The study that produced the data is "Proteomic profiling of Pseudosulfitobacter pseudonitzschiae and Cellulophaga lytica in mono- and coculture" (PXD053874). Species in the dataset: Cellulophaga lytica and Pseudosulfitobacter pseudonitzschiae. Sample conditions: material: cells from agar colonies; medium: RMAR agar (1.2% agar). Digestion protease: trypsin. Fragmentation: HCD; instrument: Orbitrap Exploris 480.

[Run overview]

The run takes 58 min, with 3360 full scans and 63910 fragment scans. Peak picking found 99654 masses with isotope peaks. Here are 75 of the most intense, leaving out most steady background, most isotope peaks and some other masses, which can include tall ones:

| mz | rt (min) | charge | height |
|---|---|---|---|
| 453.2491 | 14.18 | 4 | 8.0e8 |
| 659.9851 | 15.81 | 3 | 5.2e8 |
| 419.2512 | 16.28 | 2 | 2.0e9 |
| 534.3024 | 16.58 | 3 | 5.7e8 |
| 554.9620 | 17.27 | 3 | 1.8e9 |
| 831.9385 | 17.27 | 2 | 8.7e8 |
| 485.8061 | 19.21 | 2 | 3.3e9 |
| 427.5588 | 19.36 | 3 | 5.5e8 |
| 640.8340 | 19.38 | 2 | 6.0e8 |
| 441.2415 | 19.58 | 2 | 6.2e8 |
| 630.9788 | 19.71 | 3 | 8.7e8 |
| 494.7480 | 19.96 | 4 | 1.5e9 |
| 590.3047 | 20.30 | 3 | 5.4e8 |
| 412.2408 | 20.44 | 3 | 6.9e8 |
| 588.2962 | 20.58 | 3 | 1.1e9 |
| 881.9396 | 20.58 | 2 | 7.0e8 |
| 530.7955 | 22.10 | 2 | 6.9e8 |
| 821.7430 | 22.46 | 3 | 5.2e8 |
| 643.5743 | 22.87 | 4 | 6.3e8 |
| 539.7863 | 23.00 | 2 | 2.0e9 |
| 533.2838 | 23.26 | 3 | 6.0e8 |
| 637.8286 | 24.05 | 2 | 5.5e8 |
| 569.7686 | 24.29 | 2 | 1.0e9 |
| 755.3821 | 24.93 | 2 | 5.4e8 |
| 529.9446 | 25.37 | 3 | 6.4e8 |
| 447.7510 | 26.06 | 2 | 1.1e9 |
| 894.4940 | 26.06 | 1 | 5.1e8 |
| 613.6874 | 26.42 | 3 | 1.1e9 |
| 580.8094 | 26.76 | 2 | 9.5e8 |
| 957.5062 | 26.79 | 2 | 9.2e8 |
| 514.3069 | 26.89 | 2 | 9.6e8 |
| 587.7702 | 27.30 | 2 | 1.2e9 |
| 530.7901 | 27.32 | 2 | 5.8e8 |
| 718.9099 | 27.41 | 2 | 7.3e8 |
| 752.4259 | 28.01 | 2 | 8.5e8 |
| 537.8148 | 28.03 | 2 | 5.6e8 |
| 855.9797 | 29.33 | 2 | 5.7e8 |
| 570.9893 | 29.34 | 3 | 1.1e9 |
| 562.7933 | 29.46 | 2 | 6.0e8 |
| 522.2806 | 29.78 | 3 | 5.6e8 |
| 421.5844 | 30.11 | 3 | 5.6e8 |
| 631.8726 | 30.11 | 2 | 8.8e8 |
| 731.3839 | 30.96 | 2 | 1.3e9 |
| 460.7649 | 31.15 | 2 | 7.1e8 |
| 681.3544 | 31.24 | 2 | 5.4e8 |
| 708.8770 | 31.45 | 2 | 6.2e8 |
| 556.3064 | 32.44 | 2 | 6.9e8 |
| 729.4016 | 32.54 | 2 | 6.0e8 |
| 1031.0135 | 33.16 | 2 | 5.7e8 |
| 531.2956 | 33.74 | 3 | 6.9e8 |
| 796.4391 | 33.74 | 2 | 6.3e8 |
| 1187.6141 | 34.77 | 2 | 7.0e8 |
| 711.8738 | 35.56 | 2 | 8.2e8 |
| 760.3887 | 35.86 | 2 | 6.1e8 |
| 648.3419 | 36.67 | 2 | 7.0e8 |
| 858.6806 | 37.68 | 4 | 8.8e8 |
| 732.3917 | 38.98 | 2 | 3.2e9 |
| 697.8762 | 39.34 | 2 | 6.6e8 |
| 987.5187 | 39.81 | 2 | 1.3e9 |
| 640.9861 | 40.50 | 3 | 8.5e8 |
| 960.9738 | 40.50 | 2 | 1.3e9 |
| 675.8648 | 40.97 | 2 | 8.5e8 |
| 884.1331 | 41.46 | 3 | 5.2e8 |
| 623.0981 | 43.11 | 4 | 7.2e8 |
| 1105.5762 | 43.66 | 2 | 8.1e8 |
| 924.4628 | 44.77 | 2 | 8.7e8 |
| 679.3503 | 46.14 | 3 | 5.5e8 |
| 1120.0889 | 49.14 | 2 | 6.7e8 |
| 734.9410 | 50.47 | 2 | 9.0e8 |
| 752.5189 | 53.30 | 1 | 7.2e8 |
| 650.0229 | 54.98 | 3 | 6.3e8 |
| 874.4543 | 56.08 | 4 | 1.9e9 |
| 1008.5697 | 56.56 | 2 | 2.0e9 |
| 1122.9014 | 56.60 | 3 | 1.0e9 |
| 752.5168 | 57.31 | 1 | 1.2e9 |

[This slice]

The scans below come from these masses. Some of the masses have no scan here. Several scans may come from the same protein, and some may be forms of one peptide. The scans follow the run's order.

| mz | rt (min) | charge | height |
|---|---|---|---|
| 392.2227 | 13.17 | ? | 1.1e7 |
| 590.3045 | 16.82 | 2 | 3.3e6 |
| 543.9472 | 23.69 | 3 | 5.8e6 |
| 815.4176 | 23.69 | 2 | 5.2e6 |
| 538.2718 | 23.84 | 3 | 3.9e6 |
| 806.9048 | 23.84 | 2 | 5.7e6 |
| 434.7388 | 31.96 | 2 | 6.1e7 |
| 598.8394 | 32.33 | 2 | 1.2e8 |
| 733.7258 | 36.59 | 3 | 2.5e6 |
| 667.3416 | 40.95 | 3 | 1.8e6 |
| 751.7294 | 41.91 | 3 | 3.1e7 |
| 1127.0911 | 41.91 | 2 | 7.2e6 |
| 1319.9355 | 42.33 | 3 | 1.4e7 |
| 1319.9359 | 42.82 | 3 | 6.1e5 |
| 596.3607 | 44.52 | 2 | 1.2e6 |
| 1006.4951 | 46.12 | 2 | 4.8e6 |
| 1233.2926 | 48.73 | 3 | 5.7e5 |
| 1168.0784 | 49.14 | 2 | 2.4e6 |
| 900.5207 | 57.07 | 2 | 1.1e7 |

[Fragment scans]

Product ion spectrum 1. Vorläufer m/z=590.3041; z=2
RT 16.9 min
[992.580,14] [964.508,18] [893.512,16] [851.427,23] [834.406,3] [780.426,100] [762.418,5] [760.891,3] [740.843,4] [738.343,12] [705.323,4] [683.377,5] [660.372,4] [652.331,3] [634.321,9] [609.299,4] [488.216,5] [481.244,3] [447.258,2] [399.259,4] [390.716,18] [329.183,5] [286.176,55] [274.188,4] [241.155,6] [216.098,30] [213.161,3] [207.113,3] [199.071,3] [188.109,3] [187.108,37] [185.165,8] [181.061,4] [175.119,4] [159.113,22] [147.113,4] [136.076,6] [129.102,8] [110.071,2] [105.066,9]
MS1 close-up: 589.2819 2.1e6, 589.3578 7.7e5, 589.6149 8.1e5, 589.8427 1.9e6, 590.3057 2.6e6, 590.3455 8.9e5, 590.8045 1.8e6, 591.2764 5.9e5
Peaks accounted for:
129.102: y1-18
136.076: Imm-Y
147.113: y1
199.071: b2-17
216.098: b2
329.183: b3
481.244: y4
609.299: y5
738.343: y6
834.406: y7-17
851.427: y7
964.508: y8
Interpretation: SQILEQNGYK (99%)
From: UDP-N-acetylmuramoyl-tripeptide--D-alanyl-D-alanine ligase (murF, F0REB4)
Probably co-isolated: SVVIPGSYTKK, charge 2, m/z 589.84; its peaks: b2 187.108, b3 286.176, b4 399.259, y6 683.377, y7 780.426, y8 893.512, y9 992.580

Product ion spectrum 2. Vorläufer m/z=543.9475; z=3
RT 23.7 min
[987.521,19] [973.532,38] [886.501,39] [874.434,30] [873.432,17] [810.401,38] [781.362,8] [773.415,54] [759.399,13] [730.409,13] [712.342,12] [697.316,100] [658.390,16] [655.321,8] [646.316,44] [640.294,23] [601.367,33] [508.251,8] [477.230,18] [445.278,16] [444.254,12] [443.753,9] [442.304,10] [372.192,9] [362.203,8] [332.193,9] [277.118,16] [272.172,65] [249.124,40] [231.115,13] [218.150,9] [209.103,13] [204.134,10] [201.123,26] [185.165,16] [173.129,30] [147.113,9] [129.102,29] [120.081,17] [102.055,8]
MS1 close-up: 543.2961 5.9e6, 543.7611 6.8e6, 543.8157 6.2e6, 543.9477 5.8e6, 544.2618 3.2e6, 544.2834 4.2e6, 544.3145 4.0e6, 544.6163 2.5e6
Peaks accounted for:
102.055: Imm-E
120.081: Imm-F
129.102: y1-18
147.113: y1
204.134: y2
209.103: b2
332.193: y3
445.278: y4
508.251: b5
601.367: y6
646.316: y13-17^2+
655.321: b6
712.342: b7
730.409: y7
781.362: b8-18
Interpretation: AHLEGFGSTEGVIQGK (99%)
From: UDP-N-acetylmuramoyl-tripeptide--D-alanyl-D-alanine ligase (murF, F0REB4)
Probably co-isolated: EFLGYDNTK, charge 2, m/z 543.76; its peaks: b2 277.118, y3 362.203, y4 477.230, y5 640.294, y6 697.316, y7 810.401

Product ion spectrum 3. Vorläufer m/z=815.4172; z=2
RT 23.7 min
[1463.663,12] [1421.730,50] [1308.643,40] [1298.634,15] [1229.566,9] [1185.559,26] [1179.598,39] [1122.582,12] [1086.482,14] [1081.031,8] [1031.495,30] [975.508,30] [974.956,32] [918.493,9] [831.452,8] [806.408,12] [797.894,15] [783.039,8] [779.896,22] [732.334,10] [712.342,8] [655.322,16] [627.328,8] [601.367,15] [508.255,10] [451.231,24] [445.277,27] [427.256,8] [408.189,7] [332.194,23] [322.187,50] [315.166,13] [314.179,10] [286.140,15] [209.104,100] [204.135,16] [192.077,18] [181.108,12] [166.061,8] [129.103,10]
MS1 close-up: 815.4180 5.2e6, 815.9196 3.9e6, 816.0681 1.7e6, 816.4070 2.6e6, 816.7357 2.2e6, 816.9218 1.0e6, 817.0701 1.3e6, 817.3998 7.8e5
Same neutral mass as scan 2, at another charge and at about the same time. Recurring here: scan 2's b2, b5, b6, b7, y2, y3, y4 and y6.
Peaks accounted for:
129.103: y1-18
181.108: a2
204.135: y2
209.104: b2
286.140: internal EGV
315.166: y3-17
322.187: b3
332.194: y3
445.277: y4
451.231: b4
508.255: b5
601.367: y6
627.328: a6
655.322: b6
712.342: b7
779.896: y15^2+
806.408: p-18^2+
831.452: y8
918.493: y9
975.508: y10
1086.482: b11
1122.582: y11
1179.598: y12
1185.559: b12
1298.634: b13
1308.643: y13
1421.730: y14
Interpretation: AHLEGFGSTEGVIQGK (99%)
From: UDP-N-acetylmuramoyl-tripeptide--D-alanyl-D-alanine ligase (murF, F0REB4)

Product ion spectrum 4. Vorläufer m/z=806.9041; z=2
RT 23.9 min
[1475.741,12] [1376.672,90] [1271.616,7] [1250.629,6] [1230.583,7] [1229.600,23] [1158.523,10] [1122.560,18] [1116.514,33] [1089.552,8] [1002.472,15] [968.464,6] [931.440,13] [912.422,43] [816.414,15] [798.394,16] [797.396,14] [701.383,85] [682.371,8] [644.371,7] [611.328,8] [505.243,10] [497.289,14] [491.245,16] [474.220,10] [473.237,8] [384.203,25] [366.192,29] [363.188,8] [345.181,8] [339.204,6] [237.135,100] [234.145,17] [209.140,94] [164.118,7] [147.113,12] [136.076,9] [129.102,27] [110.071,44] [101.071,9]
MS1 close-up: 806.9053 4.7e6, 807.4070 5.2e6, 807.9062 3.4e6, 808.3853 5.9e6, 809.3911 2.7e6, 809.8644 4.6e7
Peaks accounted for:
101.071: Imm-Q
110.071: Imm-H
129.102: y1-18
147.113: y1
209.140: a2
234.145: y2
237.135: b2
339.204: internal PIQ
345.181: y3-18
363.188: y3
366.192: b3-18
384.203: b3
473.237: y4-18
474.220: y4-17
491.245: y4
497.289: b4
505.243: b9^2+
611.328: b5
682.371: b6
701.383: y6
797.396: b7
798.394: p-17^2+
816.414: y7
912.422: b8
931.440: y8
1002.472: y9
1116.514: y10
1122.560: b10
1229.600: y11
1250.629: b11
1376.672: y12
1475.741: y13
Interpretation: HVFLNADDPIQESK (99%)
From: UDP-N-acetylmuramoyl-tripeptide--D-alanyl-D-alanine ligase (murF, F0REB4)

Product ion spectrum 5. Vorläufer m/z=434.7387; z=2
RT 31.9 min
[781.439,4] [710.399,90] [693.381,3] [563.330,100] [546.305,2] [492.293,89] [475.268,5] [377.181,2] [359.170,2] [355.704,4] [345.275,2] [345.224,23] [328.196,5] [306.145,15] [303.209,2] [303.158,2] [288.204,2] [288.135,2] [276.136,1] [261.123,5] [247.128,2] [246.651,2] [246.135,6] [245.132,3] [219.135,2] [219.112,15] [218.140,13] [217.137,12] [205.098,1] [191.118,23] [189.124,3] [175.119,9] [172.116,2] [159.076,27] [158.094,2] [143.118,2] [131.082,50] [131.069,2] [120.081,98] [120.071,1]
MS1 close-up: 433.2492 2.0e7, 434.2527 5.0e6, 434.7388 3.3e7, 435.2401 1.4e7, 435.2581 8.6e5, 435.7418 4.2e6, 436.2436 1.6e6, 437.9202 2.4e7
Peaks accounted for:
131.082: a2
158.094: y1-17
159.076: b2
175.119: y1
288.204: y2
328.196: y3-17
345.224: y3
355.704: y6^2+
693.381: y6-17
710.399: y6
781.439: y7
Interpretation: SAHDLGLR (50%); else another sequence or form (50%)
From: Molybdenum import ATP-binding protein ModC (modC, A0A221K234, Pseudosulfitobacter pseudonitzschiae), if the peptide is right

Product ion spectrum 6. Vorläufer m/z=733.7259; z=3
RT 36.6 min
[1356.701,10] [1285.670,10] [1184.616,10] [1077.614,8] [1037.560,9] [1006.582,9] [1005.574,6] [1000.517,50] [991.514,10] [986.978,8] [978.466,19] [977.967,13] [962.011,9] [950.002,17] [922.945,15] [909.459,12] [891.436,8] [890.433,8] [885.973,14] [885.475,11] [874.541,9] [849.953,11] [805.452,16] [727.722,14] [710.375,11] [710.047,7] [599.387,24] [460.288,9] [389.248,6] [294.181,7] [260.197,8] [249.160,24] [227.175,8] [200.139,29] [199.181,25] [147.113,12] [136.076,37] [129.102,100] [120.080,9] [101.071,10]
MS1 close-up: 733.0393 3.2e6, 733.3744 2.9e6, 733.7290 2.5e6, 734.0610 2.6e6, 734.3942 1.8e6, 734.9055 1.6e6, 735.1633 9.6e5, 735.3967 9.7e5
Peaks accounted for:
101.071: Imm-Q
120.080: Imm-F
129.102: y1-18
136.076: Imm-Y
147.113: y1
200.139: b2
260.197: y2
710.047: y18^3+
710.375: y18^3+ iso1
727.722: p-18^3+
849.953: y14^2+
885.475: y15^2+
885.973: y15^2+ iso1
891.436: y7-18
909.459: y7
950.002: y16^2+
991.514: y17-18^2+
1000.517: y17^2+
1037.560: y8
1184.616: y9
1285.670: y10
1356.701: y11
Interpretation: AKTEATQLATFKDLEEYLK (99%)
From: UDP-N-acetylmuramoyl-tripeptide--D-alanyl-D-alanine ligase (murF, F0REB4)

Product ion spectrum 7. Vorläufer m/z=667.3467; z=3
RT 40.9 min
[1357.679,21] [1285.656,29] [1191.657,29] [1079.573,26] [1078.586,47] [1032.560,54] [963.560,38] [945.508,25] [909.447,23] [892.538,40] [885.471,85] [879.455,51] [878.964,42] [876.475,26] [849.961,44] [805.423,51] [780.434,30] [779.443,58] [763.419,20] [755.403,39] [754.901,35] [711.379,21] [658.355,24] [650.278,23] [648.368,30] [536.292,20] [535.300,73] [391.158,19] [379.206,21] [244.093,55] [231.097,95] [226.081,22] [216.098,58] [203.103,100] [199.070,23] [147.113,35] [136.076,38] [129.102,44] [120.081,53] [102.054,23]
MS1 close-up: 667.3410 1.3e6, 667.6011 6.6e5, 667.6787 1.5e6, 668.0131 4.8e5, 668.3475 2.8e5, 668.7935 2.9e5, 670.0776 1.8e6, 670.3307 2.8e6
Compared with scan 6, the neutral mass is about 199.14 Da lighter. The peaks in common include that scan's y1, y7, y10, y14^2+ and y15^2+.
Peaks accounted for:
102.054: Imm-E
120.081: Imm-F
129.102: y1-18
136.076: Imm-Y
147.113: y1
203.103: a2
231.097: b2
849.961: y14^2+
876.475: y15-18^2+
885.471: y15^2+
909.447: y7
1285.656: y10
Interpretation: TEATQLATFKDLEEYLK (90%)
From: UDP-N-acetylmuramoyl-tripeptide--D-alanyl-D-alanine ligase (murF, F0REB4)

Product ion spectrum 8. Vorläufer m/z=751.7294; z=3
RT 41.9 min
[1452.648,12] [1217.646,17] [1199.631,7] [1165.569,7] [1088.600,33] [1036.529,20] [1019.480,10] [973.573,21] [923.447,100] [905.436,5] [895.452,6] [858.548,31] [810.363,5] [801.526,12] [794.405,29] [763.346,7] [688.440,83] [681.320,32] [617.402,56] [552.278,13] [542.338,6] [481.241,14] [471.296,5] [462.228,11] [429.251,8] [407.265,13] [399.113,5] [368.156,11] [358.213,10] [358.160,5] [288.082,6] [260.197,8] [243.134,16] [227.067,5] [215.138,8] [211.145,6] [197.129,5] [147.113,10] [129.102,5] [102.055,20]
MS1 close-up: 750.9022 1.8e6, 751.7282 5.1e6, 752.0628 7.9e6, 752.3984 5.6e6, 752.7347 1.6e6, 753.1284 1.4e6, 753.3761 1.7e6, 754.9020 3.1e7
Peaks accounted for:
102.055: Imm-E
129.102: y1-18
147.113: y1
211.145: internal PL
215.138: internal EL-28
243.134: internal EL
260.197: y2
288.082: internal DDG
358.160: internal IED
358.213: internal PLF
368.156: b3
407.265: y3
429.251: internal APLF
462.228: b8^2+
471.296: internal PLFI
481.241: b4
552.278: b5
617.402: y5
681.320: b6
688.440: y6
794.405: b7
801.526: y7
858.548: y8
895.452: a8
905.436: b8-18
923.447: b8
973.573: y9
1036.529: b9
1088.600: y10
1165.569: b10
1199.631: y11-18
1217.646: y11
1452.648: b13
Interpretation: TEHLAELEIEDDGIAPLFIK (99%)
From: RagB/SusD domain-containing protein (Celly_2490, F0RI26)

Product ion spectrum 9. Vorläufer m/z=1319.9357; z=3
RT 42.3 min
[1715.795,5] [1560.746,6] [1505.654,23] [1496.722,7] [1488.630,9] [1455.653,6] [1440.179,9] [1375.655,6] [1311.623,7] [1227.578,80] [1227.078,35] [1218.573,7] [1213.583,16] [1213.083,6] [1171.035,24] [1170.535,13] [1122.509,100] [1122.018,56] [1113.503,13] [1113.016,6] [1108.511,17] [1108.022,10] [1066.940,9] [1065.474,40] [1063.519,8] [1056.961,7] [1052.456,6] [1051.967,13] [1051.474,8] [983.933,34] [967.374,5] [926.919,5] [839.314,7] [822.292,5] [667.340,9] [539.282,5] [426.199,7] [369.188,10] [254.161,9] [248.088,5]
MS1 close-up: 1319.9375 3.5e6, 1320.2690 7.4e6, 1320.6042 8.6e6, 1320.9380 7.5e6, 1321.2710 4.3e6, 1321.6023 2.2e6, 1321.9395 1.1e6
Peaks accounted for:
248.088: y2
254.161: b2
369.188: b3
426.199: internal PAQE
539.282: internal PAQEL
667.340: internal PAQELQ
822.292: y7-17
839.314: y7
967.374: y8
983.933: b17^2+
1056.961: b18-17^2+
1063.519: b9
1065.474: b18^2+
1113.016: b19-18^2+
1113.503: b19-17^2+
1122.018: b19^2+
1122.509: y19^2+
1170.535: b20^2+
1171.035: b20^2+ iso1
1218.573: b21-17^2+
1227.078: b21^2+
1227.578: b21^2+ iso1
1455.653: b12
1488.630: y13-17
1505.654: y13
1715.795: y15
Interpretation: RPDFFLATDNYDSATHDYLPIPAQELQTNDNFND (90%)
From: RagB/SusD domain-containing protein (Celly_2490, F0RI26)

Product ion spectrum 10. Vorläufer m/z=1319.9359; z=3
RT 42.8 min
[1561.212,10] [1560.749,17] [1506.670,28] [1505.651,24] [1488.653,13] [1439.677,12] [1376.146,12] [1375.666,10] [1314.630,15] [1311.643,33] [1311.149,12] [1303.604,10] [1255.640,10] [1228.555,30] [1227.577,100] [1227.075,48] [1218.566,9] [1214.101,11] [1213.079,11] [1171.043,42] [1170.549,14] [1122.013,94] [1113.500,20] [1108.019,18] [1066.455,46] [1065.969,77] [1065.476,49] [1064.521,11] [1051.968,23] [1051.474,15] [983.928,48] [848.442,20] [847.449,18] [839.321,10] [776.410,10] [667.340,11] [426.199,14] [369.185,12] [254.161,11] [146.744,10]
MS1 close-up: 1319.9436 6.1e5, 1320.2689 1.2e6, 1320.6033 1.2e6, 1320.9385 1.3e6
Same precursor as scan 9. Shared peaks include scan 9's b3, b17^2+, b18^2+, b19^2+, b20^2+, b21^2+, y7 and y13.
Peaks accounted for:
254.161: b2
369.185: b3
426.199: internal PAQE
667.340: internal PAQELQ
776.410: b6
839.321: y7
847.449: b7
983.928: b17^2+
1065.476: b18^2+
1065.969: b18^2+ iso1
1113.500: b19-17^2+
1122.013: b19^2+
1170.549: b20^2+
1218.566: b21-17^2+
1227.075: b21^2+
1227.577: b21^2+ iso1
1439.677: b25^2+
1488.653: y13-17
1505.651: y13
Interpretation: RPDFFLATDNYDSATHDYLPIPAQELQTNDNFND (90%)
From: RagB/SusD domain-containing protein (Celly_2490, F0RI26)

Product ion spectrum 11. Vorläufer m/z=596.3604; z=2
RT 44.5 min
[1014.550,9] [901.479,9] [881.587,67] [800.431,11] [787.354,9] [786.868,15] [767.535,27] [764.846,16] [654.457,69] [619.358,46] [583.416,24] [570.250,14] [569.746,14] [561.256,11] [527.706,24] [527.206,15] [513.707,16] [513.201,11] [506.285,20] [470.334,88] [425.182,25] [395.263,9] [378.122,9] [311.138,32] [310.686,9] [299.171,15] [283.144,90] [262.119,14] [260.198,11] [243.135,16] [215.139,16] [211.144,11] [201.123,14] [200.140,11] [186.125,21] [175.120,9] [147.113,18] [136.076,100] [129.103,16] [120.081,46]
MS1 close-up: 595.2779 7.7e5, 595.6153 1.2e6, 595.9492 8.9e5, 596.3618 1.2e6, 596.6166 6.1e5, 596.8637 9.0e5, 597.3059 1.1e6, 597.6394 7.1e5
Peaks accounted for:
120.081: Imm-F
129.103: y1-18
136.076: Imm-Y
147.113: y1
211.144: internal LP
260.198: y2
262.119: internal FN
283.144: a2
299.171: internal NIA
311.138: b2
395.263: internal IALP
425.182: b3
470.334: y4
583.416: y5
654.457: y6
767.535: y7
881.587: y8
Interpretation: YFNIALPLIK (99%)
From: UDP-N-acetylmuramoyl-tripeptide--D-alanyl-D-alanine ligase (murF, F0REB4)

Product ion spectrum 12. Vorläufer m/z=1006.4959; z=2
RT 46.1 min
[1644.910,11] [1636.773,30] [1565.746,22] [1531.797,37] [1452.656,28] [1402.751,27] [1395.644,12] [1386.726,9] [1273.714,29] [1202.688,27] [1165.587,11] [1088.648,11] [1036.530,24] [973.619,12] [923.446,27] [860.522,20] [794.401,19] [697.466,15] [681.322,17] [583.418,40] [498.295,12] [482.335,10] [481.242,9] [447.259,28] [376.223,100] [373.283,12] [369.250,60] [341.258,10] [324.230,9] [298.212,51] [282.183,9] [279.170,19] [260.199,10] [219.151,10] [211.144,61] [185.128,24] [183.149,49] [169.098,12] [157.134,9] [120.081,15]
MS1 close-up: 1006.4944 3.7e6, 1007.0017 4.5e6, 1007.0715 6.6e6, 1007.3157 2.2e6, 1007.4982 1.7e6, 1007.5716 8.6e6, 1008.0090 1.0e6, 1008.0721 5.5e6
Compared with scan 8, the neutral mass is about 241.19 Da lighter. Shared peaks include scan 8's b4, b6, b7, b8, b9, b10 and b13. Moved by the same mass: scan 8's y5 to 376.223 (y3 here), y6 to 447.259 (y4 here).
Peaks accounted for:
120.081: Imm-F
279.170: y2
282.183: internal IAP
376.223: y3
447.259: y4
481.242: b4
681.322: b6
794.401: b7
923.446: b8
1036.530: b9
1165.587: b10
1395.644: b12
1452.656: b13
1565.746: b14
1636.773: b15
Interpretation: TEHLAELEIEDDGIAPLF (99%)
From: RagB/SusD domain-containing protein (Celly_2490, F0RI26)

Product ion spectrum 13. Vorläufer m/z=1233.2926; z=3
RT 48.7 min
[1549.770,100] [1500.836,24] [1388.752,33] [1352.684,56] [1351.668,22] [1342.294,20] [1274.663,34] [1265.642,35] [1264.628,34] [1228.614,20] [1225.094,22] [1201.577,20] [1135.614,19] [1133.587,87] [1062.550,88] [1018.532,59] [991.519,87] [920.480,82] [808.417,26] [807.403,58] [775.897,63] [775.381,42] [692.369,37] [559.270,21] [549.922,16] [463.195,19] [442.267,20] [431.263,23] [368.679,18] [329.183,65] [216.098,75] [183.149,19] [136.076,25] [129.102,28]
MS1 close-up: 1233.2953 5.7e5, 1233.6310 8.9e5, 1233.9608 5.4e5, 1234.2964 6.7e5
Peaks accounted for:
129.102: y1-18
136.076: Imm-Y
216.098: b2
329.183: b3
431.263: y4
442.267: b4
463.195: internal QNGY
692.369: y6
775.381: y15^2+
807.403: y7
920.480: y8
991.519: y9
1062.550: y10
1133.587: y11
1264.628: y12
1265.642: y12 iso1
1274.663: b11
1351.668: y13
1500.836: b13
1549.770: y15
Interpretation: SQILEQNGYKIILDAYNANPTSMAAALDNFNGIK (90%)
From: UDP-N-acetylmuramoyl-tripeptide--D-alanyl-D-alanine ligase (murF, F0REB4)

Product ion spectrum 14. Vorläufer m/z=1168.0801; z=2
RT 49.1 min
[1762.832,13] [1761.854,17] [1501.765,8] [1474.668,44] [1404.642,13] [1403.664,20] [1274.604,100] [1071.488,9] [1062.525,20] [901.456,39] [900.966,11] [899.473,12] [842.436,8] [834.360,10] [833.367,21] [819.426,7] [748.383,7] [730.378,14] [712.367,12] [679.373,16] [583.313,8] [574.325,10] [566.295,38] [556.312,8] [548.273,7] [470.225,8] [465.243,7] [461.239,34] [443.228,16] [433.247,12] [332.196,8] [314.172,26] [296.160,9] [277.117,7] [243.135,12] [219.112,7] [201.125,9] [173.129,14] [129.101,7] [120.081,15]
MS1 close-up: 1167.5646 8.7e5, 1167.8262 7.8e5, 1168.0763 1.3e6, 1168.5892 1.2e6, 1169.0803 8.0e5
Peaks accounted for:
120.081: Imm-F
129.101: y1-18
219.112: internal AF
243.135: b2
296.160: b3-18
314.172: b3
332.196: internal IAF
433.247: a4
443.228: b4-18
461.239: b4
465.243: y4
548.273: y5-18
556.312: b5-18
566.295: y5
574.325: b5
679.373: y6
730.378: b7-18
748.383: b7
842.436: y7
899.473: y8
1062.525: y9
1274.604: y11
1403.664: y12
1474.668: y13
1761.854: y16
Interpretation: EIAFLSSLAEPDYGYITNFGK (99%)
From: UDP-N-acetylmuramoyl-tripeptide--D-alanyl-D-alanine ligase (murF, F0REB4)

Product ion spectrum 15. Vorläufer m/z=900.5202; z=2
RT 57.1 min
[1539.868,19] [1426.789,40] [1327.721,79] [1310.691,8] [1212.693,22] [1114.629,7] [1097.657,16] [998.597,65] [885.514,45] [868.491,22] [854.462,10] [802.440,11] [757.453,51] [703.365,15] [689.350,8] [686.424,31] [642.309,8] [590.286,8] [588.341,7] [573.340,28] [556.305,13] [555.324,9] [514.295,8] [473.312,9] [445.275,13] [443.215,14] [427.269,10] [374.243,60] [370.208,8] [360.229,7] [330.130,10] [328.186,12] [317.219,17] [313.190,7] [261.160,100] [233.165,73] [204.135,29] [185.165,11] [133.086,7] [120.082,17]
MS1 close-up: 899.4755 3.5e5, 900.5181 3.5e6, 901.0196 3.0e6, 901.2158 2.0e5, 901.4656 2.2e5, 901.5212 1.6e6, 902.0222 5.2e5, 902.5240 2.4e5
Peaks accounted for:
120.082: Imm-F
204.135: y2
233.165: a2
261.160: b2
317.219: y3
328.186: internal LVD
330.130: internal VDD
370.208: internal LQQ
374.243: b3
427.269: y4-18
443.215: internal LVDD
445.275: y4
473.312: b4
556.305: y5-17
573.340: y5
588.341: b5
686.424: y6
703.365: b6
757.453: y7
802.440: b7
868.491: y8-17
885.514: y8
998.597: y9
1097.657: y10
1114.629: b10
1212.693: y11
1310.691: y12-17
1327.721: y12
1426.789: y13
1539.868: y14
Interpretation: FILVDDVLQALQQLGK (99%)
From: UDP-N-acetylmuramoyl-tripeptide--D-alanyl-D-alanine ligase (murF, F0REB4)

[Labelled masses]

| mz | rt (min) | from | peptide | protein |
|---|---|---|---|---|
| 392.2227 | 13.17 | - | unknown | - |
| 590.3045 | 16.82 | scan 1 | SQILEQNGYK | murF |
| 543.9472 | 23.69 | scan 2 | AHLEGFGSTEGVIQGK | murF |
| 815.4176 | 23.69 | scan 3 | AHLEGFGSTEGVIQGK | murF |
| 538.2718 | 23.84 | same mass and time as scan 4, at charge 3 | HVFLNADDPIQESK | murF |
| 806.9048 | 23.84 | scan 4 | HVFLNADDPIQESK | murF |
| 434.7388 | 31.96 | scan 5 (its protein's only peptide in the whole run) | SAHDLGLR (only a guess) | modC, if the peptide is right (rests on one peptide) |
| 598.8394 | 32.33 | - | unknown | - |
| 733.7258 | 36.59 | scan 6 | AKTEATQLATFKDLEEYLK | murF |
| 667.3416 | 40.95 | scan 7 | TEATQLATFKDLEEYLK | murF |
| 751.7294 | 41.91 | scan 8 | TEHLAELEIEDDGIAPLFIK | RagB/SusD domain-containing protein (F0RI26) |
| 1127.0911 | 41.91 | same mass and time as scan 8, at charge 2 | TEHLAELEIEDDGIAPLFIK | RagB/SusD domain-containing protein (F0RI26) |
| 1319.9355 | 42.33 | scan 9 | RPDFFLATDNYDSATHDYLPIPAQELQTNDNFND | RagB/SusD domain-containing protein (F0RI26) |
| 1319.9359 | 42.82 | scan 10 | RPDFFLATDNYDSATHDYLPIPAQELQTNDNFND | RagB/SusD domain-containing protein (F0RI26) |
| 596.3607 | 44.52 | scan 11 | YFNIALPLIK | murF |
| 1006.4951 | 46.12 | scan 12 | TEHLAELEIEDDGIAPLF | RagB/SusD domain-containing protein (F0RI26) |
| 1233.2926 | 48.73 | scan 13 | SQILEQNGYKIILDAYNANPTSMAAALDNFNGIK | murF |
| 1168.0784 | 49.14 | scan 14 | EIAFLSSLAEPDYGYITNFGK | murF |
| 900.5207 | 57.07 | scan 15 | FILVDDVLQALQQLGK | murF |

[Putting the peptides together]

- Scans 1, 2, 3, 4, 6, 7, 11, 13, 14 and 15: 9 peptides of UDP-N-acetylmuramoyl-tripeptide--D-alanyl-D-alanine ligase (murF, F0REB4). These scans cover residues 67-82, 156-192, 205-218, 278-287, 300-333 and 380-398 of its 425 residues.
- Scans 8, 9, 10 and 12: 3 peptides of RagB/SusD domain-containing protein (Celly_2490, F0RI26). These scans cover residues 520-539 and 543-576 of its 576 residues.